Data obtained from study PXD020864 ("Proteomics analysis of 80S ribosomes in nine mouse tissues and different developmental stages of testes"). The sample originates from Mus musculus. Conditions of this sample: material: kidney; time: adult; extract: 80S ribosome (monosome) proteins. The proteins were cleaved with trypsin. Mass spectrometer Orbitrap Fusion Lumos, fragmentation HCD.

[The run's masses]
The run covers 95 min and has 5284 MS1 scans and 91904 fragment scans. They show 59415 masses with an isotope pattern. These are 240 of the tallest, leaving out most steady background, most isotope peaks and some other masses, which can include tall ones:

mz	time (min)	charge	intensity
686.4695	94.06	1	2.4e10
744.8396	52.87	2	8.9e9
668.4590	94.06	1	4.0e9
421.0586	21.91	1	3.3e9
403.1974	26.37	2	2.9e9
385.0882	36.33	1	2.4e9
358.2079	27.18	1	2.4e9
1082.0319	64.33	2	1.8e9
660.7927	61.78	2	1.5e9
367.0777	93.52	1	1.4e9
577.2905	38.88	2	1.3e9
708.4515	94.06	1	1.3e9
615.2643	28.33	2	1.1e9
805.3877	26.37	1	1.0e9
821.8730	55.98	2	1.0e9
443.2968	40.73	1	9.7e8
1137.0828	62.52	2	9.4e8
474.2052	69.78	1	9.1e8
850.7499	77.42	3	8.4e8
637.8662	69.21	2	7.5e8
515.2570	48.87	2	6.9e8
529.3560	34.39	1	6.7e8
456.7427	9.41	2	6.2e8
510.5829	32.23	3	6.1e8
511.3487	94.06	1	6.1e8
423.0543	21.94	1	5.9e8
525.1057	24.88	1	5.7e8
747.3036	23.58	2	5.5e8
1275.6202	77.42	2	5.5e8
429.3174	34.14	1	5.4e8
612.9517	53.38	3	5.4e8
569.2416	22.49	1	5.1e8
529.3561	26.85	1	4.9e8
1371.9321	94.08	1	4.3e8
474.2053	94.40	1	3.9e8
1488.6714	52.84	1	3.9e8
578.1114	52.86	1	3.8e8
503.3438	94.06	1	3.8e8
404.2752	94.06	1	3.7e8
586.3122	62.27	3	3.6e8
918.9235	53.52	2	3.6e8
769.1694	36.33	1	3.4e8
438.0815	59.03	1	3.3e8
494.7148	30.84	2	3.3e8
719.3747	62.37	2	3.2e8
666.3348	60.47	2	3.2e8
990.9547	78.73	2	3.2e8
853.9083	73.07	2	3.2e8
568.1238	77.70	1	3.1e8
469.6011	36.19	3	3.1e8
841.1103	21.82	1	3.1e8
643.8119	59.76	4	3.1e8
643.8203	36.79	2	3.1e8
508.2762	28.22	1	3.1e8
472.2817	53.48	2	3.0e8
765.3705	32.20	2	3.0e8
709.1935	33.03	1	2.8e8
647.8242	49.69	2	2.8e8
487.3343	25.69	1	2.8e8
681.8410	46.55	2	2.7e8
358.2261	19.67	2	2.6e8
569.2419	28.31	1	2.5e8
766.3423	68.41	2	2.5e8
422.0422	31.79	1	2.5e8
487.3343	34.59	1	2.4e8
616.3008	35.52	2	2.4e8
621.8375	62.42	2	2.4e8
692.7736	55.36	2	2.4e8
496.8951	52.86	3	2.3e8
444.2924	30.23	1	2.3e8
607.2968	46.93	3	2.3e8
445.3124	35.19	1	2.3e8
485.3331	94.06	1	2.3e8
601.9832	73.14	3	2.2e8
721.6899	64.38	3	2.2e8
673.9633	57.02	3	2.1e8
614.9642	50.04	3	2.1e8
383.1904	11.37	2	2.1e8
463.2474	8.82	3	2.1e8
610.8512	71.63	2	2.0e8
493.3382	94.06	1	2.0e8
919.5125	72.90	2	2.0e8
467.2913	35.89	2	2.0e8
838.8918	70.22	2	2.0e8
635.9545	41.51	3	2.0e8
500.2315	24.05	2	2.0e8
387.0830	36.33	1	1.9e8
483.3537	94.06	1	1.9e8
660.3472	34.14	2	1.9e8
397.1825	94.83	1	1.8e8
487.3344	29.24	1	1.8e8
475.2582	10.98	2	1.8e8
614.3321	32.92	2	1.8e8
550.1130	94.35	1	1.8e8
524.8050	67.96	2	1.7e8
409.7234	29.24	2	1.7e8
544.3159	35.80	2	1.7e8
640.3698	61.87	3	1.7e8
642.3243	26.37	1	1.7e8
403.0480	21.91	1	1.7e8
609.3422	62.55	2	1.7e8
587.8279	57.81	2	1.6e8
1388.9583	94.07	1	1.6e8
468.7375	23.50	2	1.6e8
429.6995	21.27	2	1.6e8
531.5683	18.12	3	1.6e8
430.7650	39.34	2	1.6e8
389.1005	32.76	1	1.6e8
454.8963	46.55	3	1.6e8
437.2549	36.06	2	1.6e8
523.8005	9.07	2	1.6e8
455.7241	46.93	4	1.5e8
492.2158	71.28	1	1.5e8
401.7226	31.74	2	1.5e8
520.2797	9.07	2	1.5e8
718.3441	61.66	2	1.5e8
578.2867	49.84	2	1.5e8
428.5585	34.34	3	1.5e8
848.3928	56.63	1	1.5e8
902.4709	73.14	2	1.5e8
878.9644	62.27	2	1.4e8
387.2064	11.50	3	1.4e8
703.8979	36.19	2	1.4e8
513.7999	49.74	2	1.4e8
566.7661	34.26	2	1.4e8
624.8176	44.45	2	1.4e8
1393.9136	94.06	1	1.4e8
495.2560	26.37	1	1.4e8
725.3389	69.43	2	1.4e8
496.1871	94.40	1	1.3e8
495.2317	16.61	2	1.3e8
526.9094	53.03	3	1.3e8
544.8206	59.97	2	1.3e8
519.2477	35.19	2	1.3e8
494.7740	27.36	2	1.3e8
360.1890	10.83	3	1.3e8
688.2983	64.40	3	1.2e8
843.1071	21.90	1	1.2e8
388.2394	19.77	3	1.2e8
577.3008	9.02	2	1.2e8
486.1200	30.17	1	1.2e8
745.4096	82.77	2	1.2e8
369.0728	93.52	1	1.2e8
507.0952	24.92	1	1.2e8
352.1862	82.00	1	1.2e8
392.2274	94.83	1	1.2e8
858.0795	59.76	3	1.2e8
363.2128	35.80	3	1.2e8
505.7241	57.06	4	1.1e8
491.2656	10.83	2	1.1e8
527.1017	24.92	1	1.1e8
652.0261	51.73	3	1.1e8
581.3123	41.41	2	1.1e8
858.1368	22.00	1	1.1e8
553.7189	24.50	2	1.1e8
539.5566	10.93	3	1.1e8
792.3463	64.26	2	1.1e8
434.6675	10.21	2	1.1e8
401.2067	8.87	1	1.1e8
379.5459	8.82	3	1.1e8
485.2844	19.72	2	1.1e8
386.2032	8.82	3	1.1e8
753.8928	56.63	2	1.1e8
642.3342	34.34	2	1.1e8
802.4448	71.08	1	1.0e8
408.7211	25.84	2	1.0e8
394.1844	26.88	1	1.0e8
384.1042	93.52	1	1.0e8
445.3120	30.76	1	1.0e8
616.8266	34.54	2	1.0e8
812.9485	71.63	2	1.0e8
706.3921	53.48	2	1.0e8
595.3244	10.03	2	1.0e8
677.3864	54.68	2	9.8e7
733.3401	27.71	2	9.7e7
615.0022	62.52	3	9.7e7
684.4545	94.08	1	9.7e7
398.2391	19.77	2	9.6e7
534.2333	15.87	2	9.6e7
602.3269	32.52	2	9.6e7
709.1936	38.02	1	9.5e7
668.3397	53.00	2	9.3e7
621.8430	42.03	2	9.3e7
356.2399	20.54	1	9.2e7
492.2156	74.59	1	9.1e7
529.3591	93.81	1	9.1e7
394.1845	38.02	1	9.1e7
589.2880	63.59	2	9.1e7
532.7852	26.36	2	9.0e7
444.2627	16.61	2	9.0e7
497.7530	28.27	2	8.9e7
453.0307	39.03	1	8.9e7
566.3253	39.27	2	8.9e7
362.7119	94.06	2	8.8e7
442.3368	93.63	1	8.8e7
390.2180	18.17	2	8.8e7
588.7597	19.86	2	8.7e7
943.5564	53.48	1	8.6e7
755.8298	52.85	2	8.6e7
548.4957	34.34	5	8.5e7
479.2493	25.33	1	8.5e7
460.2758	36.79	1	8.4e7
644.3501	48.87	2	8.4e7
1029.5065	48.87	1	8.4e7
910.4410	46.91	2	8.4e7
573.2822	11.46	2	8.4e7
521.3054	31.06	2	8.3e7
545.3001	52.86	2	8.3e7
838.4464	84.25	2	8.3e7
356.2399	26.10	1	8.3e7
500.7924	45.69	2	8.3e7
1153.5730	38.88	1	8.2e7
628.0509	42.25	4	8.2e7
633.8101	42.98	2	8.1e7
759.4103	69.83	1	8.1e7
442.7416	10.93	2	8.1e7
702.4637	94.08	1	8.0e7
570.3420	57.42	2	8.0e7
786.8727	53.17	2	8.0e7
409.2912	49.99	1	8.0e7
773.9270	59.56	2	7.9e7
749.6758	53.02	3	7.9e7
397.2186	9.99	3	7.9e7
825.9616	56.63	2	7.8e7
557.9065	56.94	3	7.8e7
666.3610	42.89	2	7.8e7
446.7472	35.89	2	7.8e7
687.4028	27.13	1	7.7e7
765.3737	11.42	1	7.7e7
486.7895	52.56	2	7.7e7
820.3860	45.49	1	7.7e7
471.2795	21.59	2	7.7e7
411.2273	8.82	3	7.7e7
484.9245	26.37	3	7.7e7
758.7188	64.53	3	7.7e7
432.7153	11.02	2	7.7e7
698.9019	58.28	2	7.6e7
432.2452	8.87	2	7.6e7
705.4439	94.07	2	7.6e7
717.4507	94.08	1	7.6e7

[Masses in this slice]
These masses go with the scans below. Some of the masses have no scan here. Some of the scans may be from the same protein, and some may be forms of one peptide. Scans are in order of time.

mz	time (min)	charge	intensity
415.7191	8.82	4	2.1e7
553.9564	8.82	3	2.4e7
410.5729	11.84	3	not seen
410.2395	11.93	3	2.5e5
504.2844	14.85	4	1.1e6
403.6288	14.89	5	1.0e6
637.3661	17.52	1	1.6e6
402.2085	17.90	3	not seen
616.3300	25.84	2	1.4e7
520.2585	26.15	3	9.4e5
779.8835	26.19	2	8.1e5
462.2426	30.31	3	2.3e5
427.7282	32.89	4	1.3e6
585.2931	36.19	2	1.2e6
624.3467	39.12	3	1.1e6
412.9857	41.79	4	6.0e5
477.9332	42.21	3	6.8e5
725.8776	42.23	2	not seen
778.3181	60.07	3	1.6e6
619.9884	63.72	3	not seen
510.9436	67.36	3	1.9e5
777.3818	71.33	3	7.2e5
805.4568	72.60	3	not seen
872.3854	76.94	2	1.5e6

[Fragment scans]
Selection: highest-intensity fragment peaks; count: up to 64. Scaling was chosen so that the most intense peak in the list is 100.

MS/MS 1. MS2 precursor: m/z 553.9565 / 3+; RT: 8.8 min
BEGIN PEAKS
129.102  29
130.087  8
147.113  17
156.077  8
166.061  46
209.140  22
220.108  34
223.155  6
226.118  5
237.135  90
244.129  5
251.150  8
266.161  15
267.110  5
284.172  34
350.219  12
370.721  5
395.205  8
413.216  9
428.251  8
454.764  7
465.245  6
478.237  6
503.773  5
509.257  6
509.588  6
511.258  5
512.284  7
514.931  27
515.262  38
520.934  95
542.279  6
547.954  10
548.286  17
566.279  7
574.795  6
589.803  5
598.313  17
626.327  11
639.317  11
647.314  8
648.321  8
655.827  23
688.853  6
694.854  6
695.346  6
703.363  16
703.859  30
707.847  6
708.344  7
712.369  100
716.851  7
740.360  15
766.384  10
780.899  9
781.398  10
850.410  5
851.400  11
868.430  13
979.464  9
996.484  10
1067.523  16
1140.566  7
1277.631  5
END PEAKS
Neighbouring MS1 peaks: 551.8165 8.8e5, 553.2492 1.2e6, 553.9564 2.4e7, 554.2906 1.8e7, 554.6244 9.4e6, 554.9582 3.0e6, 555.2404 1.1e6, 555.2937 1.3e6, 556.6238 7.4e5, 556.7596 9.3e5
Best match: VHLDKAQQNNVEHK [very strong, 99%]
Protein: Small ribosomal subunit protein eS7 (Rps7, P62082)
Peak annotations: 712.37 [y12^2]; 520.93 [y13^3]; 237.14 [b2]; 284.17 [y2]; 703.86 [y12-17^2]; 129.10 [y1-18]; 655.83 [y11^2]; 209.14 [a2]; 147.11 [y1]; 548.29 [p-17^3]; 598.31 [y10^2]; 703.36 [y12-18^2]; 1067.52 [y9]; 266.16 [y2-18]; 868.43 [y7]; 350.22 [b3]; 626.33 [y5]; 851.40 [y7-17]; 996.48 [y8]; 781.40 [y13^2 13C]; 547.95 [p-18^3]; 413.22 [y3]; 780.90 [y13^2]; 979.46 [y8-17]; 251.15 [int HL]; 130.09 [y1-17]; 395.21 [y3-18]; 428.25 [int LDKA]; 647.31 [y11-17^2]; 566.28 [b10-17^2]; 512.28 [y4]; 465.25 [b4]; 509.26 [b9-17^2]; 223.16 [int HL-28]; 574.80 [b10^2]; 688.85 [b12^2]; 850.41 [y7-18]; 589.80 [y10-17^2]; 267.11 [int EH]; 244.13 [int DK]

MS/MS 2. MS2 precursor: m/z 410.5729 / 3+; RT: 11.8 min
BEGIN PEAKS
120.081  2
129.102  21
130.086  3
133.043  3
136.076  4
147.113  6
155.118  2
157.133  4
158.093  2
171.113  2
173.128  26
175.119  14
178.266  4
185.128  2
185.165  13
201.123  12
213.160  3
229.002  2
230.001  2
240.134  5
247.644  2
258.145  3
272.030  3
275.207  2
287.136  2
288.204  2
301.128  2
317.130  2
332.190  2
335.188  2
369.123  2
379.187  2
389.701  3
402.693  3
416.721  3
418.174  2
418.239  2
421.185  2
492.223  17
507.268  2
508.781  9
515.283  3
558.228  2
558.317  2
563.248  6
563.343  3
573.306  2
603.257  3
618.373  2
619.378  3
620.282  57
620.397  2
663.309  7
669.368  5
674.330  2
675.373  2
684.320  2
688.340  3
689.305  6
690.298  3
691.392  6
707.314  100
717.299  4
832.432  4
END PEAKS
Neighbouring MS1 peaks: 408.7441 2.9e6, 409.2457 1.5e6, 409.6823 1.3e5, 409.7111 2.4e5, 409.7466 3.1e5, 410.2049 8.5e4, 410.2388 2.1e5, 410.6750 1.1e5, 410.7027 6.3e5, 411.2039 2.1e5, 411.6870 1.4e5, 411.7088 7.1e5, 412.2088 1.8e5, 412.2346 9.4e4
Best match: LVALYHQEKK with an M+1 precursor [strong, 85%]
Protein: Superkiller complex protein 3 (Skic3, F8VPK0)
Peak annotations: 129.10 [y1-18]; 185.17 [a2]; 508.78 [y8^2]; 147.11 [y1]; 669.37 [y5]; 136.08 [imm. Y]; 832.43 [y6]; 130.09 [y1-17]; 515.28 [y4-17]; 258.15 [y4-17^2]; 213.16 [b2]; 416.72 [y6^2]; 275.21 [y2]; 558.32 [y9^2]; 335.19 [y5^2]

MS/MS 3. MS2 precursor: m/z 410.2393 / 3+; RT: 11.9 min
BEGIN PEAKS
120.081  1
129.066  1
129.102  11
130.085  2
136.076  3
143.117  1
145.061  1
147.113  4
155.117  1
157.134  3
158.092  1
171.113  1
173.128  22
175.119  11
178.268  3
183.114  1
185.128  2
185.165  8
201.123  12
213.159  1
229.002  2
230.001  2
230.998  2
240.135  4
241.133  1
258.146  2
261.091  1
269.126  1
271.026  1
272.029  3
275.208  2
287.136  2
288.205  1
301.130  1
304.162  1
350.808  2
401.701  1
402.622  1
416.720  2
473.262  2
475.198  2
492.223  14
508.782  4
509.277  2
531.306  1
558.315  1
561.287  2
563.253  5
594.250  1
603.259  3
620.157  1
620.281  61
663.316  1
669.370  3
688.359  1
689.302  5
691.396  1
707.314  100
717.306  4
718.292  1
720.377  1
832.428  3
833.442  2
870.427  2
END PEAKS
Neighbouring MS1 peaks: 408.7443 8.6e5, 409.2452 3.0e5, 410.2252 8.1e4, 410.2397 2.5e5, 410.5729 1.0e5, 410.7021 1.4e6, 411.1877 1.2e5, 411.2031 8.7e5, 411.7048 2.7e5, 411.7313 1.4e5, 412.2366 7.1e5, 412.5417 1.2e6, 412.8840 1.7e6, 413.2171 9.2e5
Best match: LVALYHQEKK [strong, 90%]
Protein: Superkiller complex protein 3 (Skic3, F8VPK0)
Peak annotations: 129.10 [y1-18]; 185.17 [a2]; 508.78 [y8^2]; 147.11 [y1]; 832.43 [y6]; 136.08 [imm. Y]; 669.37 [y5]; 258.15 [y4-17^2]; 416.72 [y6^2]; 130.09 [y1-17]; 275.21 [y2]; 473.26 [y7^2]; 213.16 [b2]; 558.32 [y9^2]

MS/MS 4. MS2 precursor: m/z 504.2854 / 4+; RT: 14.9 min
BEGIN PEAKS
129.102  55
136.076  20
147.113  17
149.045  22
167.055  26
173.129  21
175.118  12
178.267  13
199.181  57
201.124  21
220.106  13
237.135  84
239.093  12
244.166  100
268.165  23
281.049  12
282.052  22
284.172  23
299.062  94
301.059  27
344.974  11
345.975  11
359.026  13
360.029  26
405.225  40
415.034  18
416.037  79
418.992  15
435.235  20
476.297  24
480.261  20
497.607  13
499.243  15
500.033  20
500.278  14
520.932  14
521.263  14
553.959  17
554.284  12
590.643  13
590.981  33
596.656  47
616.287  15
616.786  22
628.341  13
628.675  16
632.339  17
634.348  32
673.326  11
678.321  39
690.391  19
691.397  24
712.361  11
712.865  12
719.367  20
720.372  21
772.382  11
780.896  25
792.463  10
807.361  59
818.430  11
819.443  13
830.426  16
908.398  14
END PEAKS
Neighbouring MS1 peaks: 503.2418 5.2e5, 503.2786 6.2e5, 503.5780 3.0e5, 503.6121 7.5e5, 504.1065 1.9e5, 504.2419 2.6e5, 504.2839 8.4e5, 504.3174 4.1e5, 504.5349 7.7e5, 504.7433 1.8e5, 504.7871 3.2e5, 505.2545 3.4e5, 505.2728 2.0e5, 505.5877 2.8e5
Compared with scan 1, this peptide measures about 354.26 Da heavier. Recurring here: that scan's y1, y2, y12^2, y13^2 and y13^3.
Best match: LIKVHLDKAQQNNVEHK [strong, 90%]
Protein: Small ribosomal subunit protein eS7 (Rps7, P62082)
Peak annotations: 199.18 [a2]; 129.10 [y1-18]; 596.66 [y15^3]; 634.35 [y16^3]; 780.90 [y13^2]; 284.17 [y2]; 500.03 [p-17^4]; 147.11 [y1]; 553.96 [y14^3]; 830.43 [y14^2]; 521.26 [y13^3 13C]; 520.93 [y13^3]; 712.87 [y12^2 13C]; 712.36 [y12^2]; 772.38 [y13-17^2]; 792.46 [b14-18^2]

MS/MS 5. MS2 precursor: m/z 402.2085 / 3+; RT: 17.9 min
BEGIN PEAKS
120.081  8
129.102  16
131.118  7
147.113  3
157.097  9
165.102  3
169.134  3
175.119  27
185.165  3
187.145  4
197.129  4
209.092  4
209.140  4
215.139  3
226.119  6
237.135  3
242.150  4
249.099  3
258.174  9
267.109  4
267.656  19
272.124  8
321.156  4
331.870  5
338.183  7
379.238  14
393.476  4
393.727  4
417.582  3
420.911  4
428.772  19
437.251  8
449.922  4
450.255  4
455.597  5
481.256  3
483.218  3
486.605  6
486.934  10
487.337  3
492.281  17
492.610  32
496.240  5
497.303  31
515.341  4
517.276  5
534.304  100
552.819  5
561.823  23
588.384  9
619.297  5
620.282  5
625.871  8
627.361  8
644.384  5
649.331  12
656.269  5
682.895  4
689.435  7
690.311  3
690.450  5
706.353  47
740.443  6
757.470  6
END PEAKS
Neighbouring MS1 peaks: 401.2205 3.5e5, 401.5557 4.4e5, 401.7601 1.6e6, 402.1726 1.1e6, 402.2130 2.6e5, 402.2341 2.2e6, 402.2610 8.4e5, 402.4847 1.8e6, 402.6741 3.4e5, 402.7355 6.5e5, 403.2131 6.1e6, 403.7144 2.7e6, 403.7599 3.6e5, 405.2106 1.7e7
Best match: no reliable match

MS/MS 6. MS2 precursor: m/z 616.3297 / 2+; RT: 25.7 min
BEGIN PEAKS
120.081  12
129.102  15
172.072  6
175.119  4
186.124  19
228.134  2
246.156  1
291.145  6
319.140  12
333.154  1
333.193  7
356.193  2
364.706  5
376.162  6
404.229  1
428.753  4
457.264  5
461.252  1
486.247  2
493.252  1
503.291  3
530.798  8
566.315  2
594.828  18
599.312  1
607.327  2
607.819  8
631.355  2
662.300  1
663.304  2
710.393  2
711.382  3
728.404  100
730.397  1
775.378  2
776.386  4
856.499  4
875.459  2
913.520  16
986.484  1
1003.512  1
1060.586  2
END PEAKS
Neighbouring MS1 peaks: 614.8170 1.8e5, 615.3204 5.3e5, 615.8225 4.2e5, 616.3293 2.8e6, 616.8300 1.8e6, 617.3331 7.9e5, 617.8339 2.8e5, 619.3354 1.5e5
Best match: [Carbamyl]-GAFGKPQGTVAR [strong, 90%]
Protein: Large ribosomal subunit protein uL16 (Rpl10, Q6ZWV3) (or a close relative)
Peak annotations: 728.40 [y7]; 186.12 [int GK]; 913.52 [y9]; 120.08 [imm. F]; 319.14 [b3]; 607.82 [p-17^2]; 530.80 [y10^2]; 333.19 [int FGK]; 172.07 [b2]; 291.15 [a3]; 376.16 [b4]; 457.26 [y9^2]; 364.71 [y7^2]; 428.75 [y8^2]; 175.12 [y1]; 856.50 [y8]; 503.29 [y5]; 711.38 [y7-17]; 1060.59 [y10]; 631.36 [y6]; 566.32 [y11^2]; 607.33 [p-18^2]; 710.39 [y7-18]; 486.25 [b5-18]; 356.19 [y7-17^2]; 404.23 [int AFGK]; 246.16 [y2]

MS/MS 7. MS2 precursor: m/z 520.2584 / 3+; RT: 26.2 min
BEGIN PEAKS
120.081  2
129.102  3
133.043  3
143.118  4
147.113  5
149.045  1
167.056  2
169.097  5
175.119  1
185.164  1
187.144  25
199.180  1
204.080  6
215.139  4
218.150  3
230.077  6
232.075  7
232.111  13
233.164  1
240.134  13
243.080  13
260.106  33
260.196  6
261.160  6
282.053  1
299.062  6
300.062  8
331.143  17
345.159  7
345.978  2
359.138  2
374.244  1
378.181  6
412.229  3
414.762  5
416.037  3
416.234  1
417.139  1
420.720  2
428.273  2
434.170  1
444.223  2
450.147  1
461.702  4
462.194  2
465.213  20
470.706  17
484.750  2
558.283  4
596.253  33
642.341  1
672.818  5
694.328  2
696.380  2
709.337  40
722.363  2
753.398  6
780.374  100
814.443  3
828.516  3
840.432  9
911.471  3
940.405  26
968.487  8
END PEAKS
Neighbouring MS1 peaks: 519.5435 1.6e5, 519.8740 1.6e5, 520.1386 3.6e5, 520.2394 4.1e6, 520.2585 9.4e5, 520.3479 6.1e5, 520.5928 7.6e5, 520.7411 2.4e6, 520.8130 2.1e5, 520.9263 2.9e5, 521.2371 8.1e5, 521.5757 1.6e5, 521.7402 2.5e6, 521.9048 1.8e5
Best match: TIDNFGASGGNLHQK [strong, 90%]
Protein: Superkiller complex protein 3 (Skic3, F8VPK0)
Peak annotations: 187.14 [a2]; 840.43 [y8]; 968.49 [y10]; 753.40 [y7]; 147.11 [y1]; 672.82 [y13^2]; 215.14 [b2]; 558.28 [y11^2]; 129.10 [y1-18]; 911.47 [y9]; 412.23 [y3]; 484.75 [y10^2]; 696.38 [y6]; 120.08 [imm. F]; 420.72 [y8^2]
Probable second peptide in the scan: VC[Carbamidomethyl]ALMSC[Carbamidomethyl]AK (2+), giving 218.15 [y2]; 260.11 [b2]; 331.14 [b3]; 378.18 [y3]; 465.21 [y4]; 596.25 [y5]; 709.34 [y6]; 780.37 [y7]; 940.41 [y8]

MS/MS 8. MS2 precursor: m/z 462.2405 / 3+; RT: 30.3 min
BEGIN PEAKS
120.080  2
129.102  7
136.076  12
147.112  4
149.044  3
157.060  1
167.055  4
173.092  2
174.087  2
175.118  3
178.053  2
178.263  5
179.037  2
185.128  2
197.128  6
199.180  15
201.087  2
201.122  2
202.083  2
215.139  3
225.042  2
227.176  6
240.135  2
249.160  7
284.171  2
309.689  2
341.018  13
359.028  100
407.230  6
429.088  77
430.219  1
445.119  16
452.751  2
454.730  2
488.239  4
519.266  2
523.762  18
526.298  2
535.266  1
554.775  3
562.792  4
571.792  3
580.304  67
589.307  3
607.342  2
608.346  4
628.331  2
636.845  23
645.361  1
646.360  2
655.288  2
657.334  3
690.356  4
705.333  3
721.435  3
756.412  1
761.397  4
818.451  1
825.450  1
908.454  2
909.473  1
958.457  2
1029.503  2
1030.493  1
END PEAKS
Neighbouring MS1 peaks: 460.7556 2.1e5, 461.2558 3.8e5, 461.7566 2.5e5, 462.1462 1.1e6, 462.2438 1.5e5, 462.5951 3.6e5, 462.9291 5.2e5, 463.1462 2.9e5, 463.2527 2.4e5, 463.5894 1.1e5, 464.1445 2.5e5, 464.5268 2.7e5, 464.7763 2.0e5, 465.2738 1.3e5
Best match: ELEEKVMELHK [strong, 90%]
Protein: Protein 4.1 (Epb41, P48193)
Peak annotations: 129.10 [y1-18]; 562.79 [y9-18^2]; 147.11 [y1]; 215.14 [a2]; 571.79 [y9^2]; 657.33 [y5]; 284.17 [y2]; 628.33 [y10^2]; 526.30 [y4]; 756.41 [y6]; 430.22 [b7^2]

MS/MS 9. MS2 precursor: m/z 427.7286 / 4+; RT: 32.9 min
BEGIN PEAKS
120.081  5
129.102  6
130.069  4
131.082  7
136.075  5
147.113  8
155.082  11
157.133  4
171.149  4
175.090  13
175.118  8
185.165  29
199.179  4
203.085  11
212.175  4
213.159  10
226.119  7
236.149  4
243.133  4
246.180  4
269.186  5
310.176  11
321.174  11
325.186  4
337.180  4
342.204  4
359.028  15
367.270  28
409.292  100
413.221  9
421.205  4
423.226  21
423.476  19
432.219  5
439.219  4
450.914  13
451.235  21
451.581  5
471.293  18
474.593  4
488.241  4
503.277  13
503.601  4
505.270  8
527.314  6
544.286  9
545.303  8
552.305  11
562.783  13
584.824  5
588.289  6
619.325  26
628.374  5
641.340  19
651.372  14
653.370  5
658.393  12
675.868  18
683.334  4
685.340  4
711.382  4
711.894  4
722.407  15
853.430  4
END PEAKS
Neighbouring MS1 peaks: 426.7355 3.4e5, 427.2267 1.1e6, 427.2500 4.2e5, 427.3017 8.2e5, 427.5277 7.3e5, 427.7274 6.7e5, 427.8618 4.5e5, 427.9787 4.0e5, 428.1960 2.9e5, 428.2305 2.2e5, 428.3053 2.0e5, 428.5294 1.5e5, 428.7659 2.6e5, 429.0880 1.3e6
Best match: QASALIDRPAPHFER [very strong, 99%]
Protein: Protein 4.1 (Epb41, P48193)
Peak annotations: 619.33 [y10^2]; 451.24 [y3]; 423.23 [p-18^4]; 423.48 [p-17^4]; 675.87 [y11^2]; 503.28 [b10-18^2]; 450.91 [y11^3]; 562.78 [y9^2]; 413.22 [y10^3]; 505.27 [y8^2]; 175.12 [y1]; 226.12 [y3^2]; 588.29 [y4]; 120.08 [imm. F]; 503.60 [y13^3]; 685.34 [y5]; 337.18 [y8^3]; 474.59 [y12^3]; 711.38 [y12^2]; 853.43 [y7]; 342.20 [int LID]
Probable second peptide in the scan: MAVIEYK (2+), giving 147.11 [y1]; 203.09 [b2]; 310.18 [y2]; 439.22 [y3]; 552.31 [y4]; 651.37 [y5]; 722.41 [y6]

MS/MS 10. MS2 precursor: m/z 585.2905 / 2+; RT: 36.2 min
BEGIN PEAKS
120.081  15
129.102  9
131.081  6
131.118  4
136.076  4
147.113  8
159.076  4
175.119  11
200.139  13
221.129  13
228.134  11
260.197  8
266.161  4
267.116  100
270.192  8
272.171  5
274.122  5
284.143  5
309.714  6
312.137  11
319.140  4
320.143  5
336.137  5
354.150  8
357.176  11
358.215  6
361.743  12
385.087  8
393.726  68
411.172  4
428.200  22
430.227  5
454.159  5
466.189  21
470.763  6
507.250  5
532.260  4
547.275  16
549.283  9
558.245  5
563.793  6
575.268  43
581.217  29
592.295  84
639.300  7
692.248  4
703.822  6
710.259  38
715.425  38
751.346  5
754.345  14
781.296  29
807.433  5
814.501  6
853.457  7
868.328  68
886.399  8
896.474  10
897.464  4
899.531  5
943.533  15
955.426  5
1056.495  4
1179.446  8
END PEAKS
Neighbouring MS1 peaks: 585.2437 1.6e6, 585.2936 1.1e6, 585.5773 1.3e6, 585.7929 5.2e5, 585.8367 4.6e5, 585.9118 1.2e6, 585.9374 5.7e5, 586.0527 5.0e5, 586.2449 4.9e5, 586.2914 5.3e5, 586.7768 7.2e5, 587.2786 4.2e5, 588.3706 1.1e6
Best match: no reliable match

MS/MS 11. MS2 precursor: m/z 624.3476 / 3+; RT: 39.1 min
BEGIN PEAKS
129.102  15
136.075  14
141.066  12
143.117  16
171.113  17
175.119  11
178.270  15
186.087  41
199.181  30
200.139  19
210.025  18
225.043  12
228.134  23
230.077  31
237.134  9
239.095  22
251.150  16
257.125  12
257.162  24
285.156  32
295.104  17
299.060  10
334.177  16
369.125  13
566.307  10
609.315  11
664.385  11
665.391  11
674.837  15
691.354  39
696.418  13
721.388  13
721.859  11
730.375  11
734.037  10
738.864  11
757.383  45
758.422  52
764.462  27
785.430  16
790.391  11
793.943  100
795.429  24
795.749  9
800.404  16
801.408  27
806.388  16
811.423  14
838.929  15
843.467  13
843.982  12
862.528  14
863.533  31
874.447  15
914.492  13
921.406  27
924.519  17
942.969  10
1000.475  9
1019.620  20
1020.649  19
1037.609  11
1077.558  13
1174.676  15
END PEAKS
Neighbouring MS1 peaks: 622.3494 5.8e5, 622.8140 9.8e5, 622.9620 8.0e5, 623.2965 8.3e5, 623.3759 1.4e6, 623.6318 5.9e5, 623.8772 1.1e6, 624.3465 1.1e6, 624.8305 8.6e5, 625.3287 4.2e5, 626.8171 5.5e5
Best match: GGAVAGNVAHILDLNHGKK [strong, 90%]
Protein: Superkiller complex protein 3 (Skic3, F8VPK0)
Peak annotations: 793.94 [y15^2]; 758.42 [y14^2]; 186.09 [b3]; 285.16 [b4]; 257.16 [a4]; 228.13 [int GAV]; 924.52 [y8]; 785.43 [y15-17^2]; 129.10 [y1-18]; 1174.68 [y10]; 696.42 [y6]; 843.47 [y16^2]; 664.39 [y12-17^2]; 1037.61 [y9]; 566.31 [y5-17]

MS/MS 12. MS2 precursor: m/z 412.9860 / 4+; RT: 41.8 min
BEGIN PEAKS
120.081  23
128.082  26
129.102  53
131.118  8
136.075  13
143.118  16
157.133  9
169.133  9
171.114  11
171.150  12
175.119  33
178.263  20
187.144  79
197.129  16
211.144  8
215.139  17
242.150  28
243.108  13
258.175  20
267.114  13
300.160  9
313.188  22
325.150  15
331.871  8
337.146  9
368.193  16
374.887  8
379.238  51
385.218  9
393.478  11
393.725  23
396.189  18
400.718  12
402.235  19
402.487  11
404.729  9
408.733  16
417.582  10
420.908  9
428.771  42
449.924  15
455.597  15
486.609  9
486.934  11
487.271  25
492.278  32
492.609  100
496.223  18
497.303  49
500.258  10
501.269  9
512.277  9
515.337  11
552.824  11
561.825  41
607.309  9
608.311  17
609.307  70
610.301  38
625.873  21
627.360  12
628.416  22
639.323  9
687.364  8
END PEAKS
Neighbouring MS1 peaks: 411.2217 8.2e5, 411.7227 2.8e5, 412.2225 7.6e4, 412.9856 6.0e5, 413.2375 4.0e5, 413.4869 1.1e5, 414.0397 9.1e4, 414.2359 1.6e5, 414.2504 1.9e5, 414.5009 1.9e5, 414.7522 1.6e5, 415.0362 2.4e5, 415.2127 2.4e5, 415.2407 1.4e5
Best match: [Carbamyl]-LQNKEHVIEALRR [weak, 55%] or LQNK[Carbamyl]EHVIEALRR [very weak, 10%]
The fragments leave the site open.
Protein: Large ribosomal subunit protein uL16 (Rpl10, Q6ZWV3) (or a close relative), if the peptide is right
Peak annotations (top candidate): 129.10 [a1]; 379.24 [y6^2]; 497.30 [y8^2]; 428.77 [y7^2]; 561.83 [y9^2]; 175.12 [y1]; 492.28 [b12^3]; 625.87 [y10^2]; 258.18 [y4^2]; 408.73 [p-17^4]; 455.60 [y11^3]; 627.36 [y5-17]; 552.82 [y9-18^2]; 515.34 [y4]; 417.58 [y10^3]; 331.87 [y8^3]; 374.89 [y9^3]

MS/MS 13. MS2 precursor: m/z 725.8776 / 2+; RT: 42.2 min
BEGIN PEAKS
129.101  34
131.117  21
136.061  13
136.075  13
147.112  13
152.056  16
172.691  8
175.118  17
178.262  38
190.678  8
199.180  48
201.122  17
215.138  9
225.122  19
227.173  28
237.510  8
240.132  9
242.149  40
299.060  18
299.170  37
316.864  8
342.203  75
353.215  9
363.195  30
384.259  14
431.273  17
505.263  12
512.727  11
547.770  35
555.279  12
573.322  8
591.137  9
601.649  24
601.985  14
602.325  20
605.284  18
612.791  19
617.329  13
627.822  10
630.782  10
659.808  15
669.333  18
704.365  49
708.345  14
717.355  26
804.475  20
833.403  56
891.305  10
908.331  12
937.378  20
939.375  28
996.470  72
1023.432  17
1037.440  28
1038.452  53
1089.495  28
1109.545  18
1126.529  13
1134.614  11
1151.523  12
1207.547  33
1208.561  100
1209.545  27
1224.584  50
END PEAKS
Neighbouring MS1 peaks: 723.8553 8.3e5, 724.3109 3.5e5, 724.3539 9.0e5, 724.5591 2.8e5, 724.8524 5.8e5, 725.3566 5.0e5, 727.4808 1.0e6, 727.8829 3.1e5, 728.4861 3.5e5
Best match: LLDLYESADRQK [very strong, 99%]
Protein: Superkiller complex protein 3 (Skic3, F8VPK0)
Peak annotations: 342.20 [b3]; 996.47 [y8]; 833.40 [y7]; 1224.58 [y10]; 704.37 [y6]; 199.18 [a2]; 129.10 [y1-18]; 1207.55 [y10-17]; 227.17 [b2]; 717.36 [p-17^2]; 612.79 [y10^2]; 1109.55 [y9]; 669.33 [y11^2]; 431.27 [y3]; 136.08 [imm. Y]; 617.33 [y5]; 147.11 [y1]; 555.28 [y9^2]; 505.26 [int LDLY]

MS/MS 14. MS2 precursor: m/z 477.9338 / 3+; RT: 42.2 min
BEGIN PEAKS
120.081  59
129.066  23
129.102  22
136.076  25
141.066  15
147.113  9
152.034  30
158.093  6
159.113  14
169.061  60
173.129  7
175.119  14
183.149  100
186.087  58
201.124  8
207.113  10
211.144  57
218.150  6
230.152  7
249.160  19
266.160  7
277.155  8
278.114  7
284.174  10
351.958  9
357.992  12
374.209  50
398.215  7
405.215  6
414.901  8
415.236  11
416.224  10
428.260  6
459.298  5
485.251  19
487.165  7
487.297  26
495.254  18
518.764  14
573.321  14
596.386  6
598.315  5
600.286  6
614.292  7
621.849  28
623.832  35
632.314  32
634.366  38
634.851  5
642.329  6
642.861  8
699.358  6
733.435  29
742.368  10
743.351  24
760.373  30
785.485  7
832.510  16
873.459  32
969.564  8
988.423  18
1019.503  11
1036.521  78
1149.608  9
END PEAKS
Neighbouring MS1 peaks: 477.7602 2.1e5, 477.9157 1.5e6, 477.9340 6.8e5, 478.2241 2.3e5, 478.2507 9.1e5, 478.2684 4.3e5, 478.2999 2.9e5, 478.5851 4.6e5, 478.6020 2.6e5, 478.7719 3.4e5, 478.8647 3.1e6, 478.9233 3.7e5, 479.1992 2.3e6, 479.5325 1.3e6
Best match: [Carbamyl]-FSGKHVVFIAQR [very weak, 35%] or FSGK[Carbamyl]HVVFIAQR [very weak, 25%]
The fragments leave the site open.
Protein: Small ribosomal subunit protein eS7 (Rps7, P62082), if the peptide is right
Peak annotations (top candidate): 120.08 [imm. F]; 374.21 [y3]; 634.37 [y5]; 733.44 [y6]; 487.30 [y4]; 832.51 [y7]; 175.12 [y1]; 969.56 [y8]; 278.11 [b2]; 699.36 [b6]; 600.29 [b5]; 158.09 [y1-17]; 459.30 [int VVFI]

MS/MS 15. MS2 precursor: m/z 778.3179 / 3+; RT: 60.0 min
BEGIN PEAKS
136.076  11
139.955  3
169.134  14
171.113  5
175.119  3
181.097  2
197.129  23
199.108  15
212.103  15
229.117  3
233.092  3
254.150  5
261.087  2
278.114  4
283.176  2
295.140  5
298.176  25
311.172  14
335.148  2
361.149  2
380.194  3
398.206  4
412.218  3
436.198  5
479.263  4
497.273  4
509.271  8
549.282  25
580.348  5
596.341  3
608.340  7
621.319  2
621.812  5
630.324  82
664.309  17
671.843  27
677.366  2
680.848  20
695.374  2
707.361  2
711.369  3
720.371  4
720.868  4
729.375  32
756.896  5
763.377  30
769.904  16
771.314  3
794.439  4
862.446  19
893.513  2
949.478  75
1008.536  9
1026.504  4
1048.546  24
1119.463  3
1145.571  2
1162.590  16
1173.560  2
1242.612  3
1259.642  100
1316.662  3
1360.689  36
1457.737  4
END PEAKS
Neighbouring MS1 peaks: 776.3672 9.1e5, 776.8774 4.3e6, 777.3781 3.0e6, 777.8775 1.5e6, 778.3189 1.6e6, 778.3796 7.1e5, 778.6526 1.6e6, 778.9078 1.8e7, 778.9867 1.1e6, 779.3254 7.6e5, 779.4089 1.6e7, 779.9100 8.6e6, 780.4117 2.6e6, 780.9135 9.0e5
Best match: YNTASYFDDHPNHPFTDEY [weak, 60%]
Protein: 3-alpha-hydroxysteroid dehydrogenase type 1 (Akr1c14, Q91WT7), if the peptide is right
Peak annotations: 136.08 [imm. Y]; 278.11 [b2]; 771.31 [y6]; 1119.46 [y9]; 261.09 [b2-17]; 361.15 [b3-18]
Probable second peptide in the scan: VPTPNVSVVDLTC[Carbamidomethyl]R (2+), giving 175.12 [y1]; 197.13 [b2]; 298.18 [b3]; 335.15 [y2]; 436.20 [y3]; 509.27 [b5]; 549.28 [y4]; 608.34 [b6]; 664.31 [y5]; 695.37 [b7]; 763.38 [y6]; 794.44 [b8]; 862.45 [y7]; 893.51 [b9]; 949.48 [y8]; 1008.54 [b10]; 1048.55 [y9]; 1162.59 [y10]; 1259.64 [y11]; 1360.69 [y12]; 1457.74 [y13]

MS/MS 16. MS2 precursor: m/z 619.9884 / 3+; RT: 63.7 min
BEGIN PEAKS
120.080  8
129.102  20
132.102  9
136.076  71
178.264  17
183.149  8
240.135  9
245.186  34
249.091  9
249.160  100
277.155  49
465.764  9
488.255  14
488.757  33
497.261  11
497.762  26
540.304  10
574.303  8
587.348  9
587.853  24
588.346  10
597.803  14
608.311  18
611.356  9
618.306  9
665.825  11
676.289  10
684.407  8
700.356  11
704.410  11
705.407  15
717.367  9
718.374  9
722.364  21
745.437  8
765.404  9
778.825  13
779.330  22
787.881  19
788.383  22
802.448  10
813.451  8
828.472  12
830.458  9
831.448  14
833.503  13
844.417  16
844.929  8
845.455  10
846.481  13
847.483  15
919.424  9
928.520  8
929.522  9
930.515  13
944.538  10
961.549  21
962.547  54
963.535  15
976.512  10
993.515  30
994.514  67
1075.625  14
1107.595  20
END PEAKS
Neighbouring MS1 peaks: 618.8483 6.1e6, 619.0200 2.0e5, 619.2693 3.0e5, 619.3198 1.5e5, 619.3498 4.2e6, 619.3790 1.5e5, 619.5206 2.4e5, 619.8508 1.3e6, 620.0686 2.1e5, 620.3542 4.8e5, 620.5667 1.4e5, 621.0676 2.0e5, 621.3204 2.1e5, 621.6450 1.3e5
Best match: GLLMLDGQTWFQHRR [strong, 90%]
Protein: Cytochrome P450 4A12A (Cyp4a12a, Q91WL5)
Peak annotations: 788.38 [y12^2 13C]; 722.36 [y11^2]; 787.88 [y12^2]; 608.31 [y9^2]; 844.42 [y13^2]; 665.83 [y10^2]; 120.08 [imm. F]

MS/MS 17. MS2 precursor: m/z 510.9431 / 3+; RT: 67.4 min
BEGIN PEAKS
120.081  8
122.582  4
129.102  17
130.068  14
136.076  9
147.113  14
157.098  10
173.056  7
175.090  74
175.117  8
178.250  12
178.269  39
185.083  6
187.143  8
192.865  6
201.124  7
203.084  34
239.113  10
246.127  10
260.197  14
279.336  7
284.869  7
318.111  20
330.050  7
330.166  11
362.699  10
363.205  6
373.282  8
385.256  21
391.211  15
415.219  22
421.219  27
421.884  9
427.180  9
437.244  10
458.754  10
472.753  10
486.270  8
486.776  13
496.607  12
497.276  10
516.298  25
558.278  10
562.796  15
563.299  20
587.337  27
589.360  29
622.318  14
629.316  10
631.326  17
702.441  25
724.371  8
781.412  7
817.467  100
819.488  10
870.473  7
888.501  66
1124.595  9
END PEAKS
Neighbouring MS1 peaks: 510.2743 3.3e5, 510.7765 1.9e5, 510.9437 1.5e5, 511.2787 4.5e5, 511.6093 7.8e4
Best match: [Carbamyl]-LLHTLEGHAMPIR [moderate, 80%]
Protein: Superkiller complex protein 8 (Skic8, Q9ERF3), if the peptide is right
Peak annotations: 587.34 [y5]; 421.22 [y11^3]; 516.30 [y4]; 385.26 [y3]; 563.30 [y10^2 13C]; 631.33 [y11^2]; 129.10 [a1]; 391.21 [y7^2]; 562.80 [y10^2]; 622.32 [b11^2]; 362.70 [y6^2]; 157.10 [b1]; 472.75 [b8^2]; 1124.60 [y10]; 175.12 [y1]; 781.41 [y7]

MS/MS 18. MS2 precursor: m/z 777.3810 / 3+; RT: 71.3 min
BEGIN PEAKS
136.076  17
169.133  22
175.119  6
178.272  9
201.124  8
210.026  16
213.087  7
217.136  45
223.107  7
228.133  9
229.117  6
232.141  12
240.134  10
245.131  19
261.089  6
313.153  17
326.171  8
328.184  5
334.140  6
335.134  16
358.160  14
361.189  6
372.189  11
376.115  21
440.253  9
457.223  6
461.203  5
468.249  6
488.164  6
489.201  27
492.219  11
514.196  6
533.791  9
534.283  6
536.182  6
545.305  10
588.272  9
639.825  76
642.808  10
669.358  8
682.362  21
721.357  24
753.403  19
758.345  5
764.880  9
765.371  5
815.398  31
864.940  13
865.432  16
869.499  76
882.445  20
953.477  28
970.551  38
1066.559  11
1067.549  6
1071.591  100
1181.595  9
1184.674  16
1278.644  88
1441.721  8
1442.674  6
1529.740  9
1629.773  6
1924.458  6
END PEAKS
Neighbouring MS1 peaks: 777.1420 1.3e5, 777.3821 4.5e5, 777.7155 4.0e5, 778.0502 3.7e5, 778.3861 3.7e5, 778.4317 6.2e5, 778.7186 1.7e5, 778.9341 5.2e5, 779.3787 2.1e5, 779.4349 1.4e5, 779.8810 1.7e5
Best match: IMEDLVTSYPDLAEAHALEGR [very strong, 99%]
Protein: Superkiller complex protein 3 (Skic3, F8VPK0)
Peak annotations: 1278.64 [y12]; 639.83 [y12^2]; 217.14 [a2]; 815.40 [y15^2]; 953.48 [y9]; 489.20 [b4]; 721.36 [y13^2]; 682.36 [y6]; 376.12 [int MED]; 882.45 [y8]; 753.40 [y7]; 245.13 [b2]; 136.08 [imm. Y]; 358.16 [int EDL]; 864.94 [y16^2]; 232.14 [y2]; 1066.56 [y10]; 545.31 [y5]; 1181.60 [y11]; 764.88 [y14^2]; 533.79 [y10^2]; 326.17 [int PDL]; 201.12 [int VT]; 1441.72 [y13]; 213.09 [int PD]; 229.12 [int DL]; 1629.77 [y15]; 175.12 [y1]; 361.19 [y3]; 261.09 [int ME]; 328.18 [int DLV]; 461.20 [a4]

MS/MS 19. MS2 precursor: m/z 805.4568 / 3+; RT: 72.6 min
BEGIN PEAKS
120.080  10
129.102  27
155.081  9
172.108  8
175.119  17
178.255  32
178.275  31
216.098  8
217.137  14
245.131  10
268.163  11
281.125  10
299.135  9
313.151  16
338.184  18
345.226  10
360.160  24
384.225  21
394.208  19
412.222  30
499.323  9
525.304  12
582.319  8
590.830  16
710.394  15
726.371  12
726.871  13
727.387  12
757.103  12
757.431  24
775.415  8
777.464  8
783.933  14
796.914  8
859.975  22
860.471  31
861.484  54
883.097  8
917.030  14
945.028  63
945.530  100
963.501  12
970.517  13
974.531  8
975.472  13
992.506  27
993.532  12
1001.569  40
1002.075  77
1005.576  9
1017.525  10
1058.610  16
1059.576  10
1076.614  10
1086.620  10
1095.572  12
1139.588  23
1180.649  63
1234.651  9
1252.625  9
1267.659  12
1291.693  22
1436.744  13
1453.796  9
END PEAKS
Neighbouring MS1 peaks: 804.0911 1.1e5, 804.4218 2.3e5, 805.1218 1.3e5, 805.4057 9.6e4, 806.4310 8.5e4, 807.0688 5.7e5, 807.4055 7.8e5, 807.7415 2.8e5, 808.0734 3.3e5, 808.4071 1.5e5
Best match: SGPGLIGLGIIALQDKKYEDAVR with an M+1 precursor [moderate, 70%] or SGPGLIGLGIIALQ[Deamidated]DKKYEDAVR [very weak, 20%]
The extra dalton could be deamidation or an isotope peak.
Protein: Superkiller complex protein 3 (Skic3, F8VPK0)
Peak annotations (top candidate): 945.53 [y17^2 13C]; 1002.08 [y18^2 13C]; 945.03 [y17^2]; 1001.57 [y18^2]; 860.47 [y15^2 13C]; 412.22 [b5]; 757.43 [y21^3 13C]; 859.98 [y15^2]; 384.23 [a5]; 394.21 [b5-18]; 175.12 [y1]; 757.10 [y21^3]; 525.30 [b6]; 1086.62 [y20^2]; 281.13 [b4-18]; 345.23 [y3]; 299.14 [b4]; 582.32 [b7]

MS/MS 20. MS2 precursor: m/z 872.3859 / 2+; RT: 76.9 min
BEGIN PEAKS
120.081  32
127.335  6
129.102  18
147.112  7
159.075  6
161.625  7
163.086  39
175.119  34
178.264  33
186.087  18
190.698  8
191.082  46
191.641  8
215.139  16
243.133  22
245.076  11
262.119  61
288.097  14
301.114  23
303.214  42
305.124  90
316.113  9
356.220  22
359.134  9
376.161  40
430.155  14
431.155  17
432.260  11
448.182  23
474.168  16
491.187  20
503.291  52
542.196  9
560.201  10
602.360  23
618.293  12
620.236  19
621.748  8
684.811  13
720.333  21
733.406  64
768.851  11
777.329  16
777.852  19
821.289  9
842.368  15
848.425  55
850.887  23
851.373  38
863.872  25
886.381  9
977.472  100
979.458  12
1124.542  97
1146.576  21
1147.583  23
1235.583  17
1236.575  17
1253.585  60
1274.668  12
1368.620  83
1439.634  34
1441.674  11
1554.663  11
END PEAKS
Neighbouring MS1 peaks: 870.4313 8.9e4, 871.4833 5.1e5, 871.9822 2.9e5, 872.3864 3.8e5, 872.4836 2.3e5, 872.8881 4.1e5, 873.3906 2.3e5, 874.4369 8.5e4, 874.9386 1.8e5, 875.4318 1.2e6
Best match: [Carbamyl]-FNADEFEDMVAEKR [strong, 85%]
Protein: Large ribosomal subunit protein uL16 (Rpl10, Q6ZWV3)
Peak annotations: 977.47 [y8]; 1124.54 [y9]; 305.12 [b2]; 1368.62 [y11]; 733.41 [y6]; 1253.59 [y10]; 848.43 [y7]; 503.29 [y4]; 191.08 [b1]; 303.21 [y2]; 376.16 [b3]; 163.09 [a1]; 175.12 [y1]; 1439.63 [y12]; 120.08 [imm. F]; 863.87 [p-17^2]; 301.11 [int NAD]; 602.36 [y5]; 720.33 [y12^2]; 491.19 [b4]; 620.24 [b5]; 186.09 [int NA]; 1236.58 [y10-17]; 1235.58 [y10-18]; 474.17 [b4-17]; 430.16 [int NADE]; 288.10 [b2-17]; 684.81 [y11^2]; 618.29 [y10-18^2]; 432.26 [y3]; 768.85 [y13-17^2]; 245.08 [int DE]; 316.11 [int ADE]; 359.13 [b3-17]

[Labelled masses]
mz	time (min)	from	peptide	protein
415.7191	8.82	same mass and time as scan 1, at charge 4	VHLDKAQQNNVEHK	Rps7
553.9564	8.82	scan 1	VHLDKAQQNNVEHK	Rps7
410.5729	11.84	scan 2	LVALYHQEKK with an M+1 precursor	Skic3
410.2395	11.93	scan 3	LVALYHQEKK	Skic3
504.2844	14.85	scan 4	LIKVHLDKAQQNNVEHK	Rps7
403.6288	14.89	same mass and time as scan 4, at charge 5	LIKVHLDKAQQNNVEHK	Rps7
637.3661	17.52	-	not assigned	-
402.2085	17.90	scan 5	not assigned	-
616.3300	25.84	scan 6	[Carbamyl]-GAFGKPQGTVAR	Rpl10 (or a close relative)
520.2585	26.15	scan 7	TIDNFGASGGNLHQK	Skic3
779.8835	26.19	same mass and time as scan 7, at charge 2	TIDNFGASGGNLHQK	Skic3
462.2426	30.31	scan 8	ELEEKVMELHK	Epb41
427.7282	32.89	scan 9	QASALIDRPAPHFER	Epb41
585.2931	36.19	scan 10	not assigned	-
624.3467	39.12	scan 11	GGAVAGNVAHILDLNHGKK	Skic3
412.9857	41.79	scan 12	[Carbamyl]-LQNKEHVIEALRR (uncertain)	Rpl10 (or a close relative), if the peptide is right
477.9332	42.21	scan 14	[Carbamyl]-FSGKHVVFIAQR (only a guess)	Rps7, if the peptide is right
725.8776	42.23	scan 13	LLDLYESADRQK	Skic3
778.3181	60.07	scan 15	YNTASYFDDHPNHPFTDEY (uncertain)	Akr1c14, if the peptide is right
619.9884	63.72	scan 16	GLLMLDGQTWFQHRR	Cyp4a12a
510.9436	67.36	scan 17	[Carbamyl]-LLHTLEGHAMPIR (uncertain)	Skic8, if the peptide is right
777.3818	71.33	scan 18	IMEDLVTSYPDLAEAHALEGR	Skic3
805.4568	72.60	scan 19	SGPGLIGLGIIALQDKKYEDAVR with an M+1 precursor (uncertain)	Skic3
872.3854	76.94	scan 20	[Carbamyl]-FNADEFEDMVAEKR	Rpl10

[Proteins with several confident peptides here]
- Scans 1 and 4: 2 peptides of Small ribosomal subunit protein eS7 (Rps7, P62082). These scans cover residues 153-169 of its 194 residues. Scan 14 may belong here too.
- Scans 2, 3, 7, 11, 13, 18 and 19: 6 peptides of Superkiller complex protein 3 (Skic3, F8VPK0). These scans cover residues 103-114, 122-131, 271-293, 335-349, 408-428 and 1212-1230 of its 1563 residues.
- Scans 6 and 20: 2 peptides of Large ribosomal subunit protein uL16 (Rpl10, Q6ZWV3). These scans cover residues 117-128 and 176-189 of its 214 residues. 1 of the peptides could also come from a close relative. Scan 12 may belong here too.
- Scans 8 and 9: 2 peptides of Protein 4.1 (Epb41, P48193). These scans cover residues 363-373 and 520-534 of its 858 residues.